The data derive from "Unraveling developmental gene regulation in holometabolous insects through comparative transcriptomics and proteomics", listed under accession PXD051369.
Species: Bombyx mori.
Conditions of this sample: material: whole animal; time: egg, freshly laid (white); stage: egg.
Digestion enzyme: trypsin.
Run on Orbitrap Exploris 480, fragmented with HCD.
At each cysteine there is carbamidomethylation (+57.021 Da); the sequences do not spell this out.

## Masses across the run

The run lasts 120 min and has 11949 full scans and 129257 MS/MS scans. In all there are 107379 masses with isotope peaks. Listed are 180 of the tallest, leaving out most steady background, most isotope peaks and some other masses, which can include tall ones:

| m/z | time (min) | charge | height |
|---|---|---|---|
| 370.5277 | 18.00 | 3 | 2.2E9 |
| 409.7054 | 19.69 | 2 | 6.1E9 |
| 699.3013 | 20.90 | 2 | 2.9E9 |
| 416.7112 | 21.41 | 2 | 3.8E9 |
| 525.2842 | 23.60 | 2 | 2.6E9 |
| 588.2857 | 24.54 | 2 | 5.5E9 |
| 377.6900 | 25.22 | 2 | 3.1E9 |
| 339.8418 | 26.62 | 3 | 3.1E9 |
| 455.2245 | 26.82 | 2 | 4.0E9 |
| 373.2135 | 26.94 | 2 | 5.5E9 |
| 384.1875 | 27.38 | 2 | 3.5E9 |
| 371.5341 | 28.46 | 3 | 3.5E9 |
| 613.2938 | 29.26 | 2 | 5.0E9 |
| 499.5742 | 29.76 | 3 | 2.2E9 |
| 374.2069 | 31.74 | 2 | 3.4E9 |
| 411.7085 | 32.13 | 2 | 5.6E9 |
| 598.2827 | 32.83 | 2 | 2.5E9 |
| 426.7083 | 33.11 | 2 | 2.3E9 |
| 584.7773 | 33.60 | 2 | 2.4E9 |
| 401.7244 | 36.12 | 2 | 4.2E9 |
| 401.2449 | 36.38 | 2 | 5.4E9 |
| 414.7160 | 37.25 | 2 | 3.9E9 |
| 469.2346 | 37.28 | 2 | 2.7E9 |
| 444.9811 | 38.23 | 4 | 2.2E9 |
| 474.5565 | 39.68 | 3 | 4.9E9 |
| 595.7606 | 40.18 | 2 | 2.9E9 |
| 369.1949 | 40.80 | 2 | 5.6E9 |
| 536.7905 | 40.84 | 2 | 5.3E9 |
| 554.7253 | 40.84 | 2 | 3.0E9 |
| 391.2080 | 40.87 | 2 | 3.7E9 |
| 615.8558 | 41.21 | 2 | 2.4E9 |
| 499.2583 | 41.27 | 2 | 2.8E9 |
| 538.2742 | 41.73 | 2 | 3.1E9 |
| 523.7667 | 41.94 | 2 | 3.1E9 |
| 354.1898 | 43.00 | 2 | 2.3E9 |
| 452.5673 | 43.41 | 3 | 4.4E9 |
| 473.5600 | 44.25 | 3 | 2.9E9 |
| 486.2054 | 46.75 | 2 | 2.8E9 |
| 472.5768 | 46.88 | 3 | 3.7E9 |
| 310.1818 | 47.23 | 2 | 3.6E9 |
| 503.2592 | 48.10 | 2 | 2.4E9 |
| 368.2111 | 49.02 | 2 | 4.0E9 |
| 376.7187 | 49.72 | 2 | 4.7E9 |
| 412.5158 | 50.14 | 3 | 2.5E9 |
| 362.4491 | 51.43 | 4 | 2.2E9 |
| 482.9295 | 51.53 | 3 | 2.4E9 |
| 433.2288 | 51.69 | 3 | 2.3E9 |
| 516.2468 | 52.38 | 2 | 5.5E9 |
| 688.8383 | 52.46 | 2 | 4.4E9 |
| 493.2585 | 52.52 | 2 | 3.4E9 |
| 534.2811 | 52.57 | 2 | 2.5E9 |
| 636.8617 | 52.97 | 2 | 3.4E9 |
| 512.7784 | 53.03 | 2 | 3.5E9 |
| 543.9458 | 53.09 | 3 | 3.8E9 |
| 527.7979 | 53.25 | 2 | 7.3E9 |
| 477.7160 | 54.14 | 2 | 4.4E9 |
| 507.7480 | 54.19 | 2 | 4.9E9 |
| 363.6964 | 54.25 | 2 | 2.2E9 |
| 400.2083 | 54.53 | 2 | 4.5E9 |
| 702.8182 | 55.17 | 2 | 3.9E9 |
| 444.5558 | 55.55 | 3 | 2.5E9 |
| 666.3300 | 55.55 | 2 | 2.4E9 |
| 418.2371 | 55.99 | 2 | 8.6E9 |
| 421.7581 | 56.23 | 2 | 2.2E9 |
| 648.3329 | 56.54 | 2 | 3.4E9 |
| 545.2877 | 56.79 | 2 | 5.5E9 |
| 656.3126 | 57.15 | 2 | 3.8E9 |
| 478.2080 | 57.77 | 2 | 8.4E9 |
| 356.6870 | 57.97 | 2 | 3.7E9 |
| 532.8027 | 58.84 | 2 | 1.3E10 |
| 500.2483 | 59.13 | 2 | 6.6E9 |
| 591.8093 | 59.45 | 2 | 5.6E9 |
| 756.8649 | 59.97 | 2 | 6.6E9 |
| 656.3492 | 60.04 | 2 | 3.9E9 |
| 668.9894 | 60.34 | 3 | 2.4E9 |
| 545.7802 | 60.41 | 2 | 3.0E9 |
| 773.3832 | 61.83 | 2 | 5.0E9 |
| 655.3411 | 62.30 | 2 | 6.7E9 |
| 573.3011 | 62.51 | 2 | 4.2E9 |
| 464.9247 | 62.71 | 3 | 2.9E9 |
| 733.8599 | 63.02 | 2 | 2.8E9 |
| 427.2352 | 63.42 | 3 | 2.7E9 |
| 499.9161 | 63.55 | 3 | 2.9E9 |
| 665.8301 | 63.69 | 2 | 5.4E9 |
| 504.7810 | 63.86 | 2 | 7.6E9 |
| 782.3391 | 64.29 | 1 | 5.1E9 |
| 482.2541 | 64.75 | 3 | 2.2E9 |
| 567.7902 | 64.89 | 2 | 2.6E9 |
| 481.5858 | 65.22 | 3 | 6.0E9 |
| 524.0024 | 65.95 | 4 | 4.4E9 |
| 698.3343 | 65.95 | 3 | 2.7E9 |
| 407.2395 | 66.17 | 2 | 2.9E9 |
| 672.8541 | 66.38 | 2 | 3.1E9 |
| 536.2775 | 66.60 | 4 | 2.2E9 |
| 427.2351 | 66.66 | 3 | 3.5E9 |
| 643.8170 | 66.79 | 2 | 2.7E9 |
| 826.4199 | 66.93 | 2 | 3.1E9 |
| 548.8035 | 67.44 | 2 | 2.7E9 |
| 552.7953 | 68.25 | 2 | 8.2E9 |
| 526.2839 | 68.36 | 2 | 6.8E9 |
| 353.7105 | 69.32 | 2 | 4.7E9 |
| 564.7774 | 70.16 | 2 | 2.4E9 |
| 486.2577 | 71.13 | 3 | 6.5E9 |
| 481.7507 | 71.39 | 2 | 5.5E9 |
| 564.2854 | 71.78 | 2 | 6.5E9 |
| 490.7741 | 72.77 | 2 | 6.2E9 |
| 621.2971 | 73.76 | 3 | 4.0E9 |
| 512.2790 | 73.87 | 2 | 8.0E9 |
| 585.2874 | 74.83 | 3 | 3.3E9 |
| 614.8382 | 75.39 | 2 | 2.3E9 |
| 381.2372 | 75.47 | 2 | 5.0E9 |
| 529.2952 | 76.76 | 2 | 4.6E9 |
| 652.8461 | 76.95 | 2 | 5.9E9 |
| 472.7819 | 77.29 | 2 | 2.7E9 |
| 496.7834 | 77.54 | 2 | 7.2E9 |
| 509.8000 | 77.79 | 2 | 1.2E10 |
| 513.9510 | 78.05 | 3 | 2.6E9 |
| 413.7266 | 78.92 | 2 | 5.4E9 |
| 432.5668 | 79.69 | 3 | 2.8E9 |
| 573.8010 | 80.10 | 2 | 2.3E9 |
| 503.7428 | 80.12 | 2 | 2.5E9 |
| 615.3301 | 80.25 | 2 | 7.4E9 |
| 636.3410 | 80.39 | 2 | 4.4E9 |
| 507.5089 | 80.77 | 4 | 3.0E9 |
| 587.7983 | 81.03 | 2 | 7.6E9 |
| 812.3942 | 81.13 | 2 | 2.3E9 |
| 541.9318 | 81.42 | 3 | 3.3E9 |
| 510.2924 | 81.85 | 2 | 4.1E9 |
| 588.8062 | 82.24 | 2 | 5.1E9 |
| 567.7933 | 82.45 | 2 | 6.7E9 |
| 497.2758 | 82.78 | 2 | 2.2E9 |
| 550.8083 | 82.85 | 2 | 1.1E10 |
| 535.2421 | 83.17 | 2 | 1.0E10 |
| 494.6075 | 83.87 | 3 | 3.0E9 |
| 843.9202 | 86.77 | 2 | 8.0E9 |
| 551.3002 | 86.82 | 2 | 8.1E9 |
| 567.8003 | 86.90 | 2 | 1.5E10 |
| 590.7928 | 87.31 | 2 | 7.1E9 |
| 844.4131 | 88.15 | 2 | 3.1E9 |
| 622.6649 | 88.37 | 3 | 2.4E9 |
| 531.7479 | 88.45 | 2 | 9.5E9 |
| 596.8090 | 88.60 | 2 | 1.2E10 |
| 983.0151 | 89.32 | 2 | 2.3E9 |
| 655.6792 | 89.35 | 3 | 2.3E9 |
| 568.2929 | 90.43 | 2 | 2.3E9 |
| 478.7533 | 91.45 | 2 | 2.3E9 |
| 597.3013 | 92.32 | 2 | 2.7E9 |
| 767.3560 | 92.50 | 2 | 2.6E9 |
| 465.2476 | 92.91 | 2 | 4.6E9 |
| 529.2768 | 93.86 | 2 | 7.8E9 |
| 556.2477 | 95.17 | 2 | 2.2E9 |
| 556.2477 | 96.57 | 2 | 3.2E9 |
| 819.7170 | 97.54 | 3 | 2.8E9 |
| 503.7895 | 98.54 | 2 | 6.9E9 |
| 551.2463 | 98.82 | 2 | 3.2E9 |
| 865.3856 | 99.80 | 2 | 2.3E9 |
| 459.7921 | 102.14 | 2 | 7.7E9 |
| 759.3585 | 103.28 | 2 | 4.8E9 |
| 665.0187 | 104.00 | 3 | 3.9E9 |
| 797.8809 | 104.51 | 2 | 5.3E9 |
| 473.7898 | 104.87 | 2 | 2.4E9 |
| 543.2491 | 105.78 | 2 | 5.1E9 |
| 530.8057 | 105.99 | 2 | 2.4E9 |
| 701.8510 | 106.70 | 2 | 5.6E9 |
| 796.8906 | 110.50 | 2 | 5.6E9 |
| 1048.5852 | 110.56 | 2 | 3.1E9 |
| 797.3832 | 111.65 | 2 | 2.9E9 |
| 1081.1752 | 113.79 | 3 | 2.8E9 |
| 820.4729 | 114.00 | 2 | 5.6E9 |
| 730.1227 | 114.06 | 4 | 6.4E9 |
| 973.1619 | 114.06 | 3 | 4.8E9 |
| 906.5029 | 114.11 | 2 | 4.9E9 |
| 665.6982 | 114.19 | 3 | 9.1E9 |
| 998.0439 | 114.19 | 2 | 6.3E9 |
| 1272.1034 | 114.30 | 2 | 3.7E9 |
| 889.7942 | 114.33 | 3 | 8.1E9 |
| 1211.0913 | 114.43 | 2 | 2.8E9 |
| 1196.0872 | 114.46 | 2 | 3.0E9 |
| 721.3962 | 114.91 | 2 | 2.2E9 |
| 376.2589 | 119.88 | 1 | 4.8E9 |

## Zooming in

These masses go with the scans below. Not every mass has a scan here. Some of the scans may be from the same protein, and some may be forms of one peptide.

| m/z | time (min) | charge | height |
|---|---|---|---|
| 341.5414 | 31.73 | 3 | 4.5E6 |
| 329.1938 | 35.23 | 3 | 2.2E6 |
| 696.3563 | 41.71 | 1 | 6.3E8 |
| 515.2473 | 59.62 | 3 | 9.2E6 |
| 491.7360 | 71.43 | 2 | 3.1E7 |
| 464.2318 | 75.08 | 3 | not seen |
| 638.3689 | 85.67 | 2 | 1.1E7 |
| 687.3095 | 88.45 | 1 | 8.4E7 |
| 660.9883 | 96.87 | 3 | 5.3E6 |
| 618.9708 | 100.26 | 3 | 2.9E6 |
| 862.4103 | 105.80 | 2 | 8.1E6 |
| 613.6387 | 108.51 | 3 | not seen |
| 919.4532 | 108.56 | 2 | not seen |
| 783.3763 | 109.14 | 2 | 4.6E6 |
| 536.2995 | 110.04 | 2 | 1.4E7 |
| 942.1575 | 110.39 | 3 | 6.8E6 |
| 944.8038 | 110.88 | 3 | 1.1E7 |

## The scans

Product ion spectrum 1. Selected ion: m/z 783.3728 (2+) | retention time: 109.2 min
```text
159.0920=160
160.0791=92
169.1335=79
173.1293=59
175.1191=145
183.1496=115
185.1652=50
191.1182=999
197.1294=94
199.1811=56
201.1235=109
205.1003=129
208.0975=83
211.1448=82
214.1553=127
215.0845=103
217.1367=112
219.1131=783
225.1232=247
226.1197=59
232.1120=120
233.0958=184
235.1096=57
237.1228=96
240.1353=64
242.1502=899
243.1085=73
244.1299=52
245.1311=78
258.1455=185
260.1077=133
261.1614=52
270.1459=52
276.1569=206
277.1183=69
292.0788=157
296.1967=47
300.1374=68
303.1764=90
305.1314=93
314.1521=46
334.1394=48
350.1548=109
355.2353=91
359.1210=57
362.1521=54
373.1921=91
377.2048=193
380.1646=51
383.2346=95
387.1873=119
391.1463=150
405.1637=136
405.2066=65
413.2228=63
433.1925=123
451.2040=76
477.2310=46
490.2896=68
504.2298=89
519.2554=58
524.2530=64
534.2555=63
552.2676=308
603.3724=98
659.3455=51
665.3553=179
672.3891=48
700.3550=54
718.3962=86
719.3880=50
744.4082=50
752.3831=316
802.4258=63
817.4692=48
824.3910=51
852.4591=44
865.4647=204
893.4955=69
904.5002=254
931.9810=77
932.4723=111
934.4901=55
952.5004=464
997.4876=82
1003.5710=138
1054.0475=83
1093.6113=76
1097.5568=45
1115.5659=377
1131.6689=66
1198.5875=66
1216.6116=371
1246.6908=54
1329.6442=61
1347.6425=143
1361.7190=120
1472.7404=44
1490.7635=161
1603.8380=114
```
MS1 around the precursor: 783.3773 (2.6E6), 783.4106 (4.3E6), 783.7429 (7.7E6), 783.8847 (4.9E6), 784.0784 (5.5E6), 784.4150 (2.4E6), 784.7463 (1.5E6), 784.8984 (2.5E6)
Peaks accounted for:
| m/z | ion |
|---|---|
| 276.1569 | y2 |
| 552.2676 | y4 |
| 665.3553 | y5 |
| 752.3831 | y6 |
| 865.4647 | y7 |
| 952.5004 | y8 |
| 1115.5659 | y9 |
| 1216.6116 | y10 |
| 1347.6425 | y11 |
| 219.1131 | b2 |
| 350.1548 | b3 |
| 451.2040 | b4 |
| 258.1455 | y2-18 |
| 387.1873 | y3-18 |
| 534.2555 | y4-18 |
| 934.4901 | y8-18 |
| 1097.5568 | y9-18 |
| 1198.5875 | y10-18 |
| 1329.6442 | y11-18 |
| 433.1925 | b4-18 |
| 191.1182 | a2 |
| 173.1293 | internal SL-28 |
| 201.1235 | internal SL |
| 205.1003 | internal MT-28 |
| 215.0845 | internal MT-18 |
| 233.0958 | internal MT |
| 261.1614 | internal LF |
| 277.1183 | internal FE |
| 362.1521 | internal FMT-18 |
| 380.1646 | internal FMT |
Peptide call: AFMTYSLSLFEEK (confidence 90%)

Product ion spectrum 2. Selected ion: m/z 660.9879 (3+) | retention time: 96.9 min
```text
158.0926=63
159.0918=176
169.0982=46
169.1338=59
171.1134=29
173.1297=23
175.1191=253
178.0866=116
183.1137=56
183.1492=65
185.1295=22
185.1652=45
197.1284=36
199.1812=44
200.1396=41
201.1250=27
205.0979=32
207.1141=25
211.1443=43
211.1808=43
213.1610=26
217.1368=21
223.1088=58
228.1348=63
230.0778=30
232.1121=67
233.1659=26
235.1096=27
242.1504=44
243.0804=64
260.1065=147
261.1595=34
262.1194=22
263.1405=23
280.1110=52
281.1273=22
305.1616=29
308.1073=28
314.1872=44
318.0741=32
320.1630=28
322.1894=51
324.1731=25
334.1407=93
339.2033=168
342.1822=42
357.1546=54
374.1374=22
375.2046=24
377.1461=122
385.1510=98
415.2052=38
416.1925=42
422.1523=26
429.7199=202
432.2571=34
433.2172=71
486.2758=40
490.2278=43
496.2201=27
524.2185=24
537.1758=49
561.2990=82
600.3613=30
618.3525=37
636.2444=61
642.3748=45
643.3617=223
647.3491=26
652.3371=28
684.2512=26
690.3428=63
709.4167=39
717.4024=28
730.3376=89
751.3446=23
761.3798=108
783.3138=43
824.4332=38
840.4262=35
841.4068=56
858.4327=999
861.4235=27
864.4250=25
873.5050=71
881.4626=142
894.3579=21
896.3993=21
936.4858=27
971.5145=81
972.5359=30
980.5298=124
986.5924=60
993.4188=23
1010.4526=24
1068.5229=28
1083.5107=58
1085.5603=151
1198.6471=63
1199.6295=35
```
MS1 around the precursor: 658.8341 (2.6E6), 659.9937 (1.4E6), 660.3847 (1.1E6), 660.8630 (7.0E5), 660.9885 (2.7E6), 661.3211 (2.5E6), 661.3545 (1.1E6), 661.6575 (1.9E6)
Peaks accounted for:
| m/z | ion |
|---|---|
| 432.2571 | y3 |
| 561.2990 | y4 |
| 690.3428 | y5 |
| 761.3798 | y6 |
| 858.4327 | y7 |
| 429.7199 | y7^2+ |
| 971.5145 | y8 |
| 1085.5603 | y9 |
| 1198.6471 | y10 |
| 861.4235 | y14^2+ |
| 260.1065 | b2 |
| 636.2444 | b5 |
| 783.3138 | b6 |
| 896.3993 | b7 |
| 840.4262 | y7-18 |
| 841.4068 | y7-17 |
| 993.4188 | b8-17 |
| 232.1121 | a2 |
| 375.2046 | internal FLN |
| 377.1461 | internal FND |
| 422.1523 | internal CFN |
| 490.2278 | internal NDFL |
| 524.2185 | internal FNDF |
| 537.1758 | internal CFND |
Peptide call: VCFNDFLNIPAEEREK (confidence 99%)

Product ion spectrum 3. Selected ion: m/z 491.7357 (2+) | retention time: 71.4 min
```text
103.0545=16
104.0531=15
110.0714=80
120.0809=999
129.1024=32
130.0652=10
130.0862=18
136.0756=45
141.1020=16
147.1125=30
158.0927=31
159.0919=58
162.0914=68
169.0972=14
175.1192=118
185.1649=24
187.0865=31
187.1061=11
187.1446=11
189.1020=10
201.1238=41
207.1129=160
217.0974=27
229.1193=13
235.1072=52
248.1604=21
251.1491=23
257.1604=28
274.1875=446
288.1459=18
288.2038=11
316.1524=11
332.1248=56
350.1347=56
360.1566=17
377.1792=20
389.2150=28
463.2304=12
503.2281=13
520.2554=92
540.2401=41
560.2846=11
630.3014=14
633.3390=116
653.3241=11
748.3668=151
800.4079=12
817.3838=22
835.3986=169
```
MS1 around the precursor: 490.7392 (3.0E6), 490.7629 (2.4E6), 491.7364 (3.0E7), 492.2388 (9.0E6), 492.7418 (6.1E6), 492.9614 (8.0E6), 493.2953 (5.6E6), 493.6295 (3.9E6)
Peaks accounted for:
| m/z | ion |
|---|---|
| 175.1192 | y1 |
| 274.1875 | y2 |
| 389.2150 | y3 |
| 520.2554 | y4 |
| 633.3390 | y5 |
| 748.3668 | y6 |
| 835.3986 | y7 |
| 235.1072 | b2 |
| 350.1347 | b3 |
| 158.0927 | y1-17 |
| 257.1604 | y2-17 |
| 503.2281 | y4-17 |
| 817.3838 | y7-18 |
| 217.0974 | b2-18 |
| 332.1248 | b3-18 |
| 207.1129 | a2 |
| 201.1238 | internal DI-28 |
| 229.1193 | internal DI |
| 316.1524 | internal SDI |
| 360.1566 | internal DIM |
| 104.0531 | immonium M |
| 120.0809 | immonium F |
Peptide call: FSDIMDVR (confidence 99%)

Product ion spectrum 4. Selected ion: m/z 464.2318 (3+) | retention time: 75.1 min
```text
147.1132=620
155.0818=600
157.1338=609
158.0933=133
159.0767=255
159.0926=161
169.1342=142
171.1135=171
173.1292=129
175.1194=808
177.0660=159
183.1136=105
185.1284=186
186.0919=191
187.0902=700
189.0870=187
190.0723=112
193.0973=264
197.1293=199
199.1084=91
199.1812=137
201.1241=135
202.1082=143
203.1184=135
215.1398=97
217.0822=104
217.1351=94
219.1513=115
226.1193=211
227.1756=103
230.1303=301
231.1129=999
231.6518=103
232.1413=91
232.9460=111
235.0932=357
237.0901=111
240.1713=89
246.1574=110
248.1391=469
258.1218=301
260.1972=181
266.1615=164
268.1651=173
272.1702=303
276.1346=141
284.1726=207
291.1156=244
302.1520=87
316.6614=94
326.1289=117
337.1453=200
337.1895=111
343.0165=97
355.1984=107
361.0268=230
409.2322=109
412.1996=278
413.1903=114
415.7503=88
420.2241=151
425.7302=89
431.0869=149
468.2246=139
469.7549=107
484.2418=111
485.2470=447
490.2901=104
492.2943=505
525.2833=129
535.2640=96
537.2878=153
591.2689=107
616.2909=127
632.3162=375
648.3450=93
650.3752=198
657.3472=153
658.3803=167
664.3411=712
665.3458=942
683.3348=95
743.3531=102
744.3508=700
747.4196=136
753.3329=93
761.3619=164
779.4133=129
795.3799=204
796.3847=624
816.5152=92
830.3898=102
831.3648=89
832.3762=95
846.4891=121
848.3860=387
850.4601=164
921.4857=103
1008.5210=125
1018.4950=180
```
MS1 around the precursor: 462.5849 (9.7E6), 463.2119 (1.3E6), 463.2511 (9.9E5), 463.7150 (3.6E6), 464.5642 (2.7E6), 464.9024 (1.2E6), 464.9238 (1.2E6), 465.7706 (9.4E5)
Peaks accounted for:
| m/z | ion |
|---|---|
| 147.1132 | y1 |
| 284.1726 | y2 |
| 485.2470 | y4 |
| 632.3162 | y5 |
| 316.6614 | y5^2+ |
| 761.3619 | y6 |
| 848.3860 | y7 |
| 1018.4950 | y9 |
| 276.1346 | b2 |
| 266.1615 | y2-18 |
| 468.2246 | y4-17 |
| 743.3531 | y6-18 |
| 831.3648 | y7-17 |
| 258.1218 | b2-18 |
| 412.1996 | b4-18 |
| 525.2833 | b5-18 |
| 248.1391 | a2 |
Peptide call: QFPGLSEFSNHK (confidence 99%)

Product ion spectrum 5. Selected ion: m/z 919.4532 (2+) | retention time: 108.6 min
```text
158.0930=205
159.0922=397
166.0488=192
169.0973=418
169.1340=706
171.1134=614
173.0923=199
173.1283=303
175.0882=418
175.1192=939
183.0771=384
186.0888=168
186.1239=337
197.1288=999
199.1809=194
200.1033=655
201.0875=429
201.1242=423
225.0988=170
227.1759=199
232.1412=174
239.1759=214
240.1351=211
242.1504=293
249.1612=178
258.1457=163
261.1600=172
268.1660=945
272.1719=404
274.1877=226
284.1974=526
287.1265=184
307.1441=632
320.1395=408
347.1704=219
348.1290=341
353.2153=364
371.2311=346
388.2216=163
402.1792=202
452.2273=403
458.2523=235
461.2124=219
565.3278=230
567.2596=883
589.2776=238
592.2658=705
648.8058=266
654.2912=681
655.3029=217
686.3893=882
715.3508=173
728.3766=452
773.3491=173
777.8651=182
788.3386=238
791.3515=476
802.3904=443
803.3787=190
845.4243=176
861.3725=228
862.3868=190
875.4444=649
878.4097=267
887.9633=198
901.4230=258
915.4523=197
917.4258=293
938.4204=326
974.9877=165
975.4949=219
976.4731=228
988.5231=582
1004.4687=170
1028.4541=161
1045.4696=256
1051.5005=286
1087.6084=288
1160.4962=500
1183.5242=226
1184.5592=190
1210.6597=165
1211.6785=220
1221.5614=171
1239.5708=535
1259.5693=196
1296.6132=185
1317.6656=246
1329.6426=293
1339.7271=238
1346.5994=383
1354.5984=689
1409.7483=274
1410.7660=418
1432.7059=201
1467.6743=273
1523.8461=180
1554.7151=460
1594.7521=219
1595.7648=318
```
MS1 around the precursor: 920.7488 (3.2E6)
Peaks accounted for:
| m/z | ion |
|---|---|
| 307.1441 | y2 |
| 567.2596 | y4 |
| 654.2912 | y5 |
| 791.3515 | y6 |
| 938.4204 | y7 |
| 1051.5005 | y8 |
| 1239.5708 | y10 |
| 1354.5984 | y11 |
| 1467.6743 | y12 |
| 1554.7151 | y13 |
| 777.8651 | y13^2+ |
| 171.1134 | b2 |
| 284.1974 | b3 |
| 371.2311 | b4 |
| 773.3491 | y6-18 |
| 1221.5614 | y10-18 |
| 353.2153 | b4-18 |
Peptide call: GLLSLDGMLFHSPYCK (confidence 99%)

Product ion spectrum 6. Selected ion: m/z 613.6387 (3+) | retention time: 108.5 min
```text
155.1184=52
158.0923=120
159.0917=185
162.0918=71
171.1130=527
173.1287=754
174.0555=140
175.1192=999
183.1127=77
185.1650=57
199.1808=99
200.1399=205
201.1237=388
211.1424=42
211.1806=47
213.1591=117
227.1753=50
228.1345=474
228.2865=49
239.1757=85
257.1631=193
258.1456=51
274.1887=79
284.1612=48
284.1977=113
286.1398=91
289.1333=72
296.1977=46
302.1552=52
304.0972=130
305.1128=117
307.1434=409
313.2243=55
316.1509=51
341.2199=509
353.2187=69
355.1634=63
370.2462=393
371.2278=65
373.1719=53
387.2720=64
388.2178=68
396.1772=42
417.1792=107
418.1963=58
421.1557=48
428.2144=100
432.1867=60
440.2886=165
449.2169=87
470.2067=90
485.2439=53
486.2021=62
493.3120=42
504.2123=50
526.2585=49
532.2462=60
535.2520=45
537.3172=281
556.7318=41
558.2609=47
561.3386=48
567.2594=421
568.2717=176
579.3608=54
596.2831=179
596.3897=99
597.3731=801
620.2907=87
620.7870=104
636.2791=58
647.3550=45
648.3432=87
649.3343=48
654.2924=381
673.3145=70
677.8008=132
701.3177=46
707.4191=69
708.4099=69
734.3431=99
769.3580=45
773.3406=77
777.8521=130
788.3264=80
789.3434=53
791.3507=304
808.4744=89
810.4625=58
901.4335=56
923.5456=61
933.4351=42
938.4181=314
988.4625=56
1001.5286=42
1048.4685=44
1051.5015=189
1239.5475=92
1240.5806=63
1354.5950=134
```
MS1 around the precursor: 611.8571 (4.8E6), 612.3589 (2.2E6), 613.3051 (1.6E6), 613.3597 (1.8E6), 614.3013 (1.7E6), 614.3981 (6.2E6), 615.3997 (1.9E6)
Peaks accounted for:
| m/z | ion |
|---|---|
| 307.1434 | y2 |
| 470.2067 | y3 |
| 567.2594 | y4 |
| 654.2924 | y5 |
| 791.3507 | y6 |
| 396.1772 | y6^2+ |
| 938.4181 | y7 |
| 1051.5015 | y8 |
| 526.2585 | y8^2+ |
| 620.2907 | y10^2+ |
| 1354.5950 | y11 |
| 677.8008 | y11^2+ |
| 734.3431 | y12^2+ |
| 777.8521 | y13^2+ |
| 171.1130 | b2 |
| 284.1977 | b3 |
| 371.2278 | b4 |
| 289.1333 | y2-18 |
| 636.2791 | y5-18 |
| 773.3406 | y6-18 |
| 353.2187 | b4-18 |
| 286.1398 | internal LDG |
| 302.1552 | internal GML |
| 304.0972 | internal DGM |
| 316.1509 | internal SLD |
| 373.1719 | internal SLDG |
| 417.1792 | internal LDGM |
| 421.1557 | internal PYC |
| 620.7870 | y10^2+ 13C |
Peptide call: GLLSLDGMLFHSPYCK via the M+1 peak (confidence 99%)

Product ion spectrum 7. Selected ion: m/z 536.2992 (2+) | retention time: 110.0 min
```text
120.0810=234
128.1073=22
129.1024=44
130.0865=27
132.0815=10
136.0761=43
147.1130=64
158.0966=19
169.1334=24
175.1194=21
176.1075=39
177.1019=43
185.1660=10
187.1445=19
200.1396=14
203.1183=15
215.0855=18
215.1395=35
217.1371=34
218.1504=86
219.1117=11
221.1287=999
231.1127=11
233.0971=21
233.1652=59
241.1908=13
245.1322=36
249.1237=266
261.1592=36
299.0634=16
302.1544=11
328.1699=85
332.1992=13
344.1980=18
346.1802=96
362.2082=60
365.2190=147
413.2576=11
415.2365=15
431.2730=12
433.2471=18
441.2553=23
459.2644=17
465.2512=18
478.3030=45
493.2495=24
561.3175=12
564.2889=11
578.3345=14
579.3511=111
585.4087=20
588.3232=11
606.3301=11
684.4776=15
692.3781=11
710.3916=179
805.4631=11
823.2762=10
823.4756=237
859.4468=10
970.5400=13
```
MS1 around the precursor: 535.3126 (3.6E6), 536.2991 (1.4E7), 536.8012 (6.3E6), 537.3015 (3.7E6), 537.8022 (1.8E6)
Peaks accounted for:
| m/z | ion |
|---|---|
| 147.1130 | y1 |
| 218.1504 | y2 |
| 365.2190 | y3 |
| 478.3030 | y4 |
| 579.3511 | y5 |
| 710.3916 | y6 |
| 823.4756 | y7 |
| 970.5400 | y8 |
| 249.1237 | b2 |
| 362.2082 | b3 |
| 493.2495 | b4 |
| 129.1024 | y1-18 |
| 130.0865 | y1-17 |
| 200.1396 | y2-18 |
| 692.3781 | y6-18 |
| 805.4631 | y7-18 |
| 231.1127 | b2-18 |
| 344.1980 | b3-18 |
| 221.1287 | a2 |
| 465.2512 | a4 |
| 187.1445 | internal TL-28 |
| 215.0855 | internal MT-18 |
| 215.1395 | internal TL |
| 217.1371 | internal LM-28 |
| 219.1117 | internal FA |
| 233.0971 | internal MT |
| 233.1652 | internal FL-28 |
| 245.1322 | internal LM |
| 261.1592 | internal FL |
| 328.1699 | internal LMT-18 |
| 332.1992 | internal LFA |
| 346.1802 | internal LMT |
| 433.2471 | internal TLFA |
| 459.2644 | internal LMTL |
| 120.0810 | immonium F |
Peptide call: TFLMTLFAK (confidence 99%)

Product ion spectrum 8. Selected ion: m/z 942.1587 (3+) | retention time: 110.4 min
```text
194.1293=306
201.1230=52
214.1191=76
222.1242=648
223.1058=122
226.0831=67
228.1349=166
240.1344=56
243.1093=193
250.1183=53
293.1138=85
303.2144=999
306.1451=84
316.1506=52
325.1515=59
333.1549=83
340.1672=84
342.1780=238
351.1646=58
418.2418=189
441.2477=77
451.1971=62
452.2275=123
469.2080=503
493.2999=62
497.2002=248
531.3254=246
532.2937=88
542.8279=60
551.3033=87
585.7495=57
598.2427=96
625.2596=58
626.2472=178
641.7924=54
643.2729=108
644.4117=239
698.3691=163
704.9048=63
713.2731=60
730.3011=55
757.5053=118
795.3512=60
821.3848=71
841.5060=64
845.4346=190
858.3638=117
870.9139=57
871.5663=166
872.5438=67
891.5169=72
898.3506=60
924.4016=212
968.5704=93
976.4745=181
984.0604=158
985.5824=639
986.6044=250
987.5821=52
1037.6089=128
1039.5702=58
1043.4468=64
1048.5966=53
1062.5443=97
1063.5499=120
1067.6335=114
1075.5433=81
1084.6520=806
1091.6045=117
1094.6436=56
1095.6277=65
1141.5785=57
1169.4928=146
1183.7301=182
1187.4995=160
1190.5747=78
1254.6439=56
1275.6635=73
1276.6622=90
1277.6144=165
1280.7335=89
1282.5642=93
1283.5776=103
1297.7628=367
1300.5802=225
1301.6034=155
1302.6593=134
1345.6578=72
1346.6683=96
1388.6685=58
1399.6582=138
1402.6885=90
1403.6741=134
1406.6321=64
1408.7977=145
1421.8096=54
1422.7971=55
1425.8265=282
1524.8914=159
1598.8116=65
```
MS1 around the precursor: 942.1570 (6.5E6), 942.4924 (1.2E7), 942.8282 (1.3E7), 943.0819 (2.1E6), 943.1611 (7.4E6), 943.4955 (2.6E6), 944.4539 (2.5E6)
Peaks accounted for:
| m/z | ion |
|---|---|
| 1062.5443 | y9 |
| 1345.6578 | y12 |
| 1402.6885 | y13 |
| 1063.5499 | b13 |
| 532.2937 | b13^2+ |
| 845.4346 | b19^2+ |
| 1346.6683 | y12 13C |
Peptide call: GPARPTGGAGAVAMLIGPDAPLVFDCGVR via the M+2 peak (confidence 45%)

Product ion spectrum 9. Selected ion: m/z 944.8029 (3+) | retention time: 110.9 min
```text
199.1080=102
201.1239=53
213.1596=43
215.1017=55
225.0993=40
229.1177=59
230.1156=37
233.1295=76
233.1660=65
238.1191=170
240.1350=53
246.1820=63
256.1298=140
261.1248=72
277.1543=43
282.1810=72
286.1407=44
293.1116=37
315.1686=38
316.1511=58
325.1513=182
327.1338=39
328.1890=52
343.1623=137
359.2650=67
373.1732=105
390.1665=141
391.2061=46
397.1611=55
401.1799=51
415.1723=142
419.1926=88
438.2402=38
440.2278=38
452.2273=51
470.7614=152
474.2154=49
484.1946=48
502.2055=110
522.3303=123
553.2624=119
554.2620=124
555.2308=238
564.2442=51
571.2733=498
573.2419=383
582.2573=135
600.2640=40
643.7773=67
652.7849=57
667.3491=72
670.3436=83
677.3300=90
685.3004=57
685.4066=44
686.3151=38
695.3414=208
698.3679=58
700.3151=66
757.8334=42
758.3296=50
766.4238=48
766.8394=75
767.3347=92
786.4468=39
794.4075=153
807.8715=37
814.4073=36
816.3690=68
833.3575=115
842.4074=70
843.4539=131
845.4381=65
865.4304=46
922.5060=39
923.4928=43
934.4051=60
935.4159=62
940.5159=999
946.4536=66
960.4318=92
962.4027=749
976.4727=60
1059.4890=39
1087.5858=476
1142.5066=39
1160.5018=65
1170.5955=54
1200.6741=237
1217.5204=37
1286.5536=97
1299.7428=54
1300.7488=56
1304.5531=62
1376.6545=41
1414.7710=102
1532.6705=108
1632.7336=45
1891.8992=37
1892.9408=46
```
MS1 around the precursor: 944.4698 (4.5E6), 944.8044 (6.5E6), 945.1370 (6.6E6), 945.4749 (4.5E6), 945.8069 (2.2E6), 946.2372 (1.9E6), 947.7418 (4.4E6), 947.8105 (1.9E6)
Peaks accounted for:
| m/z | ion |
|---|---|
| 246.1820 | y2 |
| 359.2650 | y3 |
| 522.3303 | y4 |
| 786.4468 | y6 |
| 843.4539 | y7 |
| 940.5159 | y8 |
| 470.7614 | y8^2+ |
| 1087.5858 | y9 |
| 1200.6741 | y10 |
| 1299.7428 | y11 |
| 1414.7710 | y12 |
| 415.1723 | b3 |
| 502.2055 | b4 |
| 573.2419 | b5 |
| 833.3575 | b7 |
| 962.4027 | b8 |
| 1160.5018 | b10 |
| 1217.5204 | b11 |
| 1304.5531 | b12 |
| 652.7849 | b12^2+ |
| 1532.6705 | b14 |
| 766.8394 | b14^2+ |
| 816.3690 | b15^2+ |
| 1891.8992 | b17 |
| 946.4536 | b17^2+ |
| 922.5060 | y8-18 |
| 923.4928 | y8-17 |
| 397.1611 | b3-18 |
| 484.1946 | b4-18 |
| 555.2308 | b5-18 |
| 327.1338 | b6-17^2+ |
| 1142.5066 | b10-18 |
| 600.2640 | b11-18^2+ |
| 1286.5536 | b12-18 |
| 643.7773 | b12-18^2+ |
| 700.3151 | b13-18^2+ |
| 757.8334 | b14-18^2+ |
| 758.3296 | b14-17^2+ |
| 807.8715 | b15-17^2+ |
| 934.4051 | a8 |
| 199.1080 | internal PT |
| 201.1239 | internal SL |
| 213.1596 | internal VL |
| 215.1017 | internal DV |
| 225.0993 | internal HS |
| 229.1177 | internal LD |
| 233.1295 | internal PY-28 |
| 238.1191 | internal SAP-18 |
| 256.1298 | internal SAP |
| 261.1248 | internal PY |
| 277.1543 | internal YL |
| 293.1116 | internal YE |
| 316.1511 | internal SLD |
| 328.1890 | internal LDV |
| 343.1623 | internal PTGS |
| 373.1732 | internal GSLD |
| 390.1665 | internal PYE |
| 419.1926 | internal SAPY |
| 571.2733 | internal PTGSLD |
| 582.2573 | internal PGTYY |
| 695.3414 | internal PGTYYL |
| 767.3347 | b14^2+ 13C |
| 935.4159 | a8 13C |
| 1300.7488 | y11 13C |
Peptide call: NYHSAPYEPTGSLDVLFPGTYYLVK via the M+1 peak (confidence 99%)

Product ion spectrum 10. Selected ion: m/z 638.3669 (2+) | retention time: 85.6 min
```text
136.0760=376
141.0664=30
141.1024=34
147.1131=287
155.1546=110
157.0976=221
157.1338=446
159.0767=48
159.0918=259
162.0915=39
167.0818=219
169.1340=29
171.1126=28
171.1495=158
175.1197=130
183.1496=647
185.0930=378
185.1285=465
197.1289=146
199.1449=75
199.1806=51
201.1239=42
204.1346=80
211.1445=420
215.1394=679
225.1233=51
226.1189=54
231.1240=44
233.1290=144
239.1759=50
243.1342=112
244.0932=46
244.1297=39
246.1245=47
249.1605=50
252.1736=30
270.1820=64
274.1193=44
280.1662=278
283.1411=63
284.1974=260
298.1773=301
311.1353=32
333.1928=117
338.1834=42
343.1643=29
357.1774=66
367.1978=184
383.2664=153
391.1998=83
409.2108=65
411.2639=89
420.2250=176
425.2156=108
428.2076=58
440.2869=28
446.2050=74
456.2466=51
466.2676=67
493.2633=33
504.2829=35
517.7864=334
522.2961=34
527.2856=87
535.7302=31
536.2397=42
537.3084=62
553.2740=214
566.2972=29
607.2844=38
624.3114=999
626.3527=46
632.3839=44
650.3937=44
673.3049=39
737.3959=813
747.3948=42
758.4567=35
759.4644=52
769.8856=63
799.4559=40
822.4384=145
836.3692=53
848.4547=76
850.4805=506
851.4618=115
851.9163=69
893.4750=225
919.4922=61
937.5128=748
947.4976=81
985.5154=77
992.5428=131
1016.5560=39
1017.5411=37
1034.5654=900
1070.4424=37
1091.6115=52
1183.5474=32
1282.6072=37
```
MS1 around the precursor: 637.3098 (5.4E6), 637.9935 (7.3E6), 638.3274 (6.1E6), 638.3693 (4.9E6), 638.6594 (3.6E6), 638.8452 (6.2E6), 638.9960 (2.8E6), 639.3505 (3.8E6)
Peaks accounted for:
| m/z | ion |
|---|---|
| 147.1131 | y1 |
| 204.1346 | y2 |
| 367.1978 | y3 |
| 466.2676 | y4 |
| 537.3084 | y5 |
| 650.3937 | y6 |
| 822.4384 | y8 |
| 893.4750 | y9 |
| 992.5428 | y10 |
| 1091.6115 | y11 |
| 185.1285 | b2 |
| 284.1974 | b3 |
| 383.2664 | b4 |
| 626.3527 | b7 |
| 157.1338 | a2 |
| 244.0932 | internal AGD |
| 270.1820 | internal VVA |
| 343.1643 | internal VAGD |
| 357.1774 | internal AGDI |
| 391.1998 | internal AVYG |
| 136.0760 | immonium Y |
Peptide call: AIVVAGDIAVYGK (confidence 99%)
Probably co-isolated: ELPSLIAQSYR (2+), giving y1 175.1197, b2 243.1342, y2 338.1834, y3 425.2156, y4 553.2740, y5 624.3114, y6 737.3959, y7 850.4805, y8 937.5128, y9 1034.5654

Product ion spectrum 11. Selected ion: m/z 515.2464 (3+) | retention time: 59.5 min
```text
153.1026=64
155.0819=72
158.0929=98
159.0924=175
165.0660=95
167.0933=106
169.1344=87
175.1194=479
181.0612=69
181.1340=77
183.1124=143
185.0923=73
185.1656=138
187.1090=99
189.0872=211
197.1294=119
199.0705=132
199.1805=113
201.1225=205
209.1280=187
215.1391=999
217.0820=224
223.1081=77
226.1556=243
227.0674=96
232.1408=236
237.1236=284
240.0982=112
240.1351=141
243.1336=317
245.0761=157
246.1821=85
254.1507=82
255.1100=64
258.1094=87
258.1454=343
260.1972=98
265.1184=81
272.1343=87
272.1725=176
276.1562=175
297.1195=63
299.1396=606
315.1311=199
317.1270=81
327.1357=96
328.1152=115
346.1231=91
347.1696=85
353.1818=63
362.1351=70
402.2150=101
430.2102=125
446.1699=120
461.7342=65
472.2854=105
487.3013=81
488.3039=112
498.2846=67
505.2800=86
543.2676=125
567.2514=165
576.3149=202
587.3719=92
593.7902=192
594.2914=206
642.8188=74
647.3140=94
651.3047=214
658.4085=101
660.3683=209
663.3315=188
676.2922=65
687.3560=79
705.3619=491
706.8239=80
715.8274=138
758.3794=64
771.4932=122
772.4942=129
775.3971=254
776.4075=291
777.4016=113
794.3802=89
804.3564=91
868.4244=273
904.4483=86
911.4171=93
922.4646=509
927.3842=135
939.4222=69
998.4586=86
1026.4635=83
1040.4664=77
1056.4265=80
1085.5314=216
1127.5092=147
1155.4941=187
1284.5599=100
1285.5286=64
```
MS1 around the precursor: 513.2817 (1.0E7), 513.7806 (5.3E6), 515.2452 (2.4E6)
Peaks accounted for:
| m/z | ion |
|---|---|
| 276.1562 | y2 |
| 660.3683 | y5 |
| 775.3971 | y6 |
| 922.4646 | y7 |
| 461.7342 | y7^2+ |
| 1085.5314 | y8 |
| 543.2676 | y8^2+ |
| 593.7902 | y9^2+ |
| 651.3047 | y10^2+ |
| 715.8274 | y11^2+ |
| 243.1336 | b2 |
| 1040.4664 | b8 |
| 258.1454 | y2-18 |
| 904.4483 | y7-18 |
| 706.8239 | y11-18^2+ |
| 215.1391 | a2 |
| 328.1152 | internal EDT-18 |
| 346.1231 | internal EDT |
| 594.2914 | y9^2+ 13C |
Peptide call: LEDTYFDREVEK (confidence 99%)

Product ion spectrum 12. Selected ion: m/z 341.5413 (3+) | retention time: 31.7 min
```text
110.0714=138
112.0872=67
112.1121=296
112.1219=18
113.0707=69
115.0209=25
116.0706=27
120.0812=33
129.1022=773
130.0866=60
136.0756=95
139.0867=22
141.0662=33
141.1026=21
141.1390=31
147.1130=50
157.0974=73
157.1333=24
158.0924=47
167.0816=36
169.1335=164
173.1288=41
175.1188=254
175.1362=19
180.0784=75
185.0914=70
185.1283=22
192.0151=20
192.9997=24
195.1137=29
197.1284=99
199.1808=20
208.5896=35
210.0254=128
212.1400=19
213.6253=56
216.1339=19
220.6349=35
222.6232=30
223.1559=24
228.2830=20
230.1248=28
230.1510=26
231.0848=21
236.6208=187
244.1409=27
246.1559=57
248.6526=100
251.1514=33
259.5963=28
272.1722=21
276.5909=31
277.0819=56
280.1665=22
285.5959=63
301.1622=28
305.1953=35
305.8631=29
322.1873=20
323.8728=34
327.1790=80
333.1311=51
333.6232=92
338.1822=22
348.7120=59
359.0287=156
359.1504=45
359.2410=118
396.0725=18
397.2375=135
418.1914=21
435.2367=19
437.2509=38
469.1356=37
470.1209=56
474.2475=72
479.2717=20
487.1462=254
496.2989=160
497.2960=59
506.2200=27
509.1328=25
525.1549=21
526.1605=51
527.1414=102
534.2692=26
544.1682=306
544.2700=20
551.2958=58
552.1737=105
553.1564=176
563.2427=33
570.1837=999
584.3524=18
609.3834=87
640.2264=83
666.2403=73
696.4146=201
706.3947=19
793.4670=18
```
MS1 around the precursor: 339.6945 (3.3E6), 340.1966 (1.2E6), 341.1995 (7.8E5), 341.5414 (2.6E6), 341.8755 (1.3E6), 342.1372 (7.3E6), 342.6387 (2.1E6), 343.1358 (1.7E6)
Peaks accounted for:
| m/z | ion |
|---|---|
| 175.1188 | y1 |
| 246.1559 | y2 |
| 359.2410 | y3 |
| 496.2989 | y4 |
| 248.6526 | y4^2+ |
| 609.3834 | y5 |
| 305.1953 | y5^2+ |
| 696.4146 | y6 |
| 348.7120 | y6^2+ |
| 793.4670 | y7 |
| 397.2375 | y7^2+ |
| 230.1510 | b2 |
| 158.0924 | y1-17 |
| 479.2717 | y4-17 |
| 212.1400 | b2-18 |
| 110.0714 | immonium H |
| 112.0872 | immonium R-17 |
Peptide call: TKPSLHIAR (confidence 99%)

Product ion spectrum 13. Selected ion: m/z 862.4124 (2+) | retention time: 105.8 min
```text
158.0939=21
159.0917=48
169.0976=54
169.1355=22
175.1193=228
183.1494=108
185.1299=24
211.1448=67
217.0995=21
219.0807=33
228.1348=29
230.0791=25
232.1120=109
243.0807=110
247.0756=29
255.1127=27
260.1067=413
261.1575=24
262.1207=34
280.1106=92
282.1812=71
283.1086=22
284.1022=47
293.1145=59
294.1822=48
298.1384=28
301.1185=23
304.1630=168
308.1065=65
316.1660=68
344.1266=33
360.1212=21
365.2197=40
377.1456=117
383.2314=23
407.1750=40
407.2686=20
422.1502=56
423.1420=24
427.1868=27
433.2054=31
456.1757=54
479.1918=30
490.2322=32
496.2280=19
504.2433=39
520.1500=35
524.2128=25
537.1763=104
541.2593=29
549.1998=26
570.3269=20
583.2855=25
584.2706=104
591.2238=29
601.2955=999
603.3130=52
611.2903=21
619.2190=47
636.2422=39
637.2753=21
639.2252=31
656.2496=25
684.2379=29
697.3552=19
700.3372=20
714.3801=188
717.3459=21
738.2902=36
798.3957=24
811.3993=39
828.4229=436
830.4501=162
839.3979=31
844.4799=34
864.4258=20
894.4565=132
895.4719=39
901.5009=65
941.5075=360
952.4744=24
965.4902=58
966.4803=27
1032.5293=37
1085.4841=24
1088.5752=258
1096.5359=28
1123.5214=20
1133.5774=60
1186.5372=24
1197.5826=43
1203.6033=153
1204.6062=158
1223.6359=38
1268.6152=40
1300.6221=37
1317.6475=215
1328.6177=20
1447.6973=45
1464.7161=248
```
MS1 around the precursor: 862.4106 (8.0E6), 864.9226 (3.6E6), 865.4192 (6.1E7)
Relative to scan 2, this peptide measures about 257.13 Da lighter. Shared peaks include that scan's b2 and b5. Shifted by that mass: scan 2's y3 to 175.1193 (y1 here), y4 to 304.1630 (y2 here), y5 to 433.2054 (y3 here), y6 to 504.2433 (y4 here), y7 to 601.2955 (y5 here).
Peaks accounted for:
| m/z | ion |
|---|---|
| 175.1193 | y1 |
| 304.1630 | y2 |
| 433.2054 | y3 |
| 504.2433 | y4 |
| 601.2955 | y5 |
| 714.3801 | y6 |
| 828.4229 | y7 |
| 941.5075 | y8 |
| 1088.5752 | y9 |
| 1203.6033 | y10 |
| 1317.6475 | y11 |
| 1464.7161 | y12 |
| 260.1067 | b2 |
| 407.1750 | b3 |
| 636.2422 | b5 |
| 1123.5214 | b9 |
| 158.0939 | y1-17 |
| 583.2855 | y5-18 |
| 584.2706 | y5-17 |
| 697.3552 | y6-17 |
| 811.3993 | y7-17 |
| 1300.6221 | y11-17 |
| 1447.6973 | y12-17 |
| 619.2190 | b5-17 |
| 232.1120 | a2 |
| 169.0976 | internal PA |
| 183.1494 | internal IP-28 |
| 211.1448 | internal IP |
| 228.1348 | internal LN |
| 230.0791 | internal ND |
| 262.1207 | internal FN |
| 280.1106 | internal CF-28 |
| 282.1812 | internal IPA |
| 298.1384 | internal PAE |
| 308.1065 | internal CF |
| 377.1456 | internal FND |
| 422.1502 | internal CFN |
| 427.1868 | internal PAEE |
| 490.2322 | internal NDFL |
| 524.2128 | internal FNDF |
| 537.1763 | internal CFND |
| 1204.6062 | y10 13C |
Peptide call: VCFNDFLNIPAEER (confidence 99%)

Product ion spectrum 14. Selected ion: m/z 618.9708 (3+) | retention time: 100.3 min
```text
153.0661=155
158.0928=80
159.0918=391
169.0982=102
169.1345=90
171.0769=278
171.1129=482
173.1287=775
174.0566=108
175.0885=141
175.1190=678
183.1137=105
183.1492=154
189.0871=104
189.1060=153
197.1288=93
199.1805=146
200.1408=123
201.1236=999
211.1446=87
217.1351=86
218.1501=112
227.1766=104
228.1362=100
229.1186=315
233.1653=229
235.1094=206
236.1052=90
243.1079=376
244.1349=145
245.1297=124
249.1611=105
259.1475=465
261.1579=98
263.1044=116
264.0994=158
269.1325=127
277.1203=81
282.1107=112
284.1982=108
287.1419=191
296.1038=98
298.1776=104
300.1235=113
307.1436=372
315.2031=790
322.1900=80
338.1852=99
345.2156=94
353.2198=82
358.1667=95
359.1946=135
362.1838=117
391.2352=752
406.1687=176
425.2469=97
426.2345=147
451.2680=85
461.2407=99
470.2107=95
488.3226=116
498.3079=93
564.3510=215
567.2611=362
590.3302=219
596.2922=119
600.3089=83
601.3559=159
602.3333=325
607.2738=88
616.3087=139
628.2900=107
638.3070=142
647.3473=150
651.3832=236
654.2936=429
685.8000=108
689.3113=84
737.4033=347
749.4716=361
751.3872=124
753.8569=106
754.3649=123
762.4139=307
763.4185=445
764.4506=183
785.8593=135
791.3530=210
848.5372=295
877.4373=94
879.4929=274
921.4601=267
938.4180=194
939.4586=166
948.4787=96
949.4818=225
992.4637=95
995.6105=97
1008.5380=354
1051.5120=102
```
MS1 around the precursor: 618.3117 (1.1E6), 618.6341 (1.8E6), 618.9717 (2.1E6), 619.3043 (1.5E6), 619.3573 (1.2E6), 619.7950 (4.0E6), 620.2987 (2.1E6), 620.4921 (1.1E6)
Peaks accounted for:
| m/z | ion |
|---|---|
| 307.1436 | y2 |
| 470.2107 | y3 |
| 567.2611 | y4 |
| 654.2936 | y5 |
| 791.3530 | y6 |
| 938.4180 | y7 |
| 1051.5120 | y8 |
| 628.2900 | y10^2+ |
| 685.8000 | y11^2+ |
| 785.8593 | y13^2+ |
| 171.1129 | b2 |
| 284.1982 | b3 |
| 753.8569 | y13-64^2+ |
| 353.2198 | b4-18 |
| 754.3649 | y13-64^2+ 13C |
Peptide call: GLLSLDGM[+15.9949]LFHSPYCK via the M+1 peak (confidence 90%)

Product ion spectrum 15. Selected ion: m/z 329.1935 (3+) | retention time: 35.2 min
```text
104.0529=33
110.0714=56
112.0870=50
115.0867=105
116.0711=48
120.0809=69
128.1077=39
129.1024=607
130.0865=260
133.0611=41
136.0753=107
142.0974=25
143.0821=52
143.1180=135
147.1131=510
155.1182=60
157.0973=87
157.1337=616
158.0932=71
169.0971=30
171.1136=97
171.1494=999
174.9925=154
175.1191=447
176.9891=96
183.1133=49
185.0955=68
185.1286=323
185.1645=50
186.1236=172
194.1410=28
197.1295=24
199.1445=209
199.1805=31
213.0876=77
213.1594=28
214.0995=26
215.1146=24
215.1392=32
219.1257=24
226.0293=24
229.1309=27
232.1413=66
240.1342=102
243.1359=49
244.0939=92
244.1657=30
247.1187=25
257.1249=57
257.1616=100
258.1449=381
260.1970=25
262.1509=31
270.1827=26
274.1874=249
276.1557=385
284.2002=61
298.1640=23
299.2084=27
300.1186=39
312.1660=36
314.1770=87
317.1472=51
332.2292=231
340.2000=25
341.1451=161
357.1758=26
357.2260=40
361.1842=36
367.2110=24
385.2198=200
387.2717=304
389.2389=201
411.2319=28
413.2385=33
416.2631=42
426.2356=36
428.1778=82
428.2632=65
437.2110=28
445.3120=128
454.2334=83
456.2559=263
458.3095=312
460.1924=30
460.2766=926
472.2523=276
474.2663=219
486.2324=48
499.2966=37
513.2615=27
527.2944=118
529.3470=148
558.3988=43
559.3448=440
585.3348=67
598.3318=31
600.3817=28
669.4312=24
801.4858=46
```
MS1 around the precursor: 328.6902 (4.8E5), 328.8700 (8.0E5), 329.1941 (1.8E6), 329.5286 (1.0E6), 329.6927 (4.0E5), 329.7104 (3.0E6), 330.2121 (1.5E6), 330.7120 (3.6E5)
Peaks accounted for:
| m/z | ion |
|---|---|
| 147.1131 | y1 |
| 332.2292 | y3 |
| 445.3120 | y4 |
| 558.3988 | y5 |
| 801.4858 | y7 |
| 185.0955 | b2 |
| 300.1186 | b3 |
| 428.1778 | b4 |
| 129.1024 | y1-18 |
| 130.0865 | y1-17 |
| 669.4312 | y6-17 |
| 411.2319 | b8-18^2+ |
| 157.0973 | a2 |
Peptide call: SPDQLIGKK (confidence 90%)

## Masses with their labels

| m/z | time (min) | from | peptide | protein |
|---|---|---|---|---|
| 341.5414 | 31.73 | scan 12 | TKPSLHIAR | Hydroxymethylglutaryl-CoA synthase (A5A798) |
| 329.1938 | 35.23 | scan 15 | SPDQLIGKK | Hydroxymethylglutaryl-CoA synthase (A5A798) |
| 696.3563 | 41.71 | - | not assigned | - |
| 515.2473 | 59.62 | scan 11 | LEDTYFDREVEK | Hydroxymethylglutaryl-CoA synthase (A5A798) |
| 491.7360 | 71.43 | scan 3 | FSDIMDVR | Hydroxymethylglutaryl-CoA synthase (A5A798) |
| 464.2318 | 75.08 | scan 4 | QFPGLSEFSNHK | Hydroxymethylglutaryl-CoA synthase (A5A798) |
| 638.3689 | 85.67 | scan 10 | AIVVAGDIAVYGK | Hydroxymethylglutaryl-CoA synthase (A5A798) |
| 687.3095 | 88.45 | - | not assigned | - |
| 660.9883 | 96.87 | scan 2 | VCFNDFLNIPAEEREK | Hydroxymethylglutaryl-CoA synthase (A5A798) |
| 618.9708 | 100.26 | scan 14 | GLLSLDGM[+15.9949]LFHSPYCK via the M+1 peak | Hydroxymethylglutaryl-CoA synthase (A5A798) |
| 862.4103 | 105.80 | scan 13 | VCFNDFLNIPAEER | Hydroxymethylglutaryl-CoA synthase (A5A798) |
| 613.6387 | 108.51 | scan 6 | GLLSLDGMLFHSPYCK via the M+1 peak | Hydroxymethylglutaryl-CoA synthase (A5A798) |
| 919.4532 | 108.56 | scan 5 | GLLSLDGMLFHSPYCK | Hydroxymethylglutaryl-CoA synthase (A5A798) |
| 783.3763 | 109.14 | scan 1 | AFMTYSLSLFEEK | Hydroxymethylglutaryl-CoA synthase (A5A798) |
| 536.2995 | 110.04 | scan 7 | TFLMTLFAK | Hydroxymethylglutaryl-CoA synthase (A5A798) |
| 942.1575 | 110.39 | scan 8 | GPARPTGGAGAVAMLIGPDAPLVFDCGVR via the M+2 peak (only a guess) | Hydroxymethylglutaryl-CoA synthase (A5A798), if the peptide is right |
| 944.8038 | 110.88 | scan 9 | NYHSAPYEPTGSLDVLFPGTYYLVK via the M+1 peak | Hydroxymethylglutaryl-CoA synthase (A5A798) |

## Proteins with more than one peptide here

- Scans 1, 2, 3, 4, 5, 6, 7, 9, 10, 11, 12, 13, 14 and 15: 12 peptides of Hydroxymethylglutaryl-CoA synthase (HMG-S_Bm, A5A798). These scans cover residues 97-105, 144-156, 240-255, 264-325, 347-355, 409-416 and 419-443 of its 456 residues. Scan 8 may belong here too.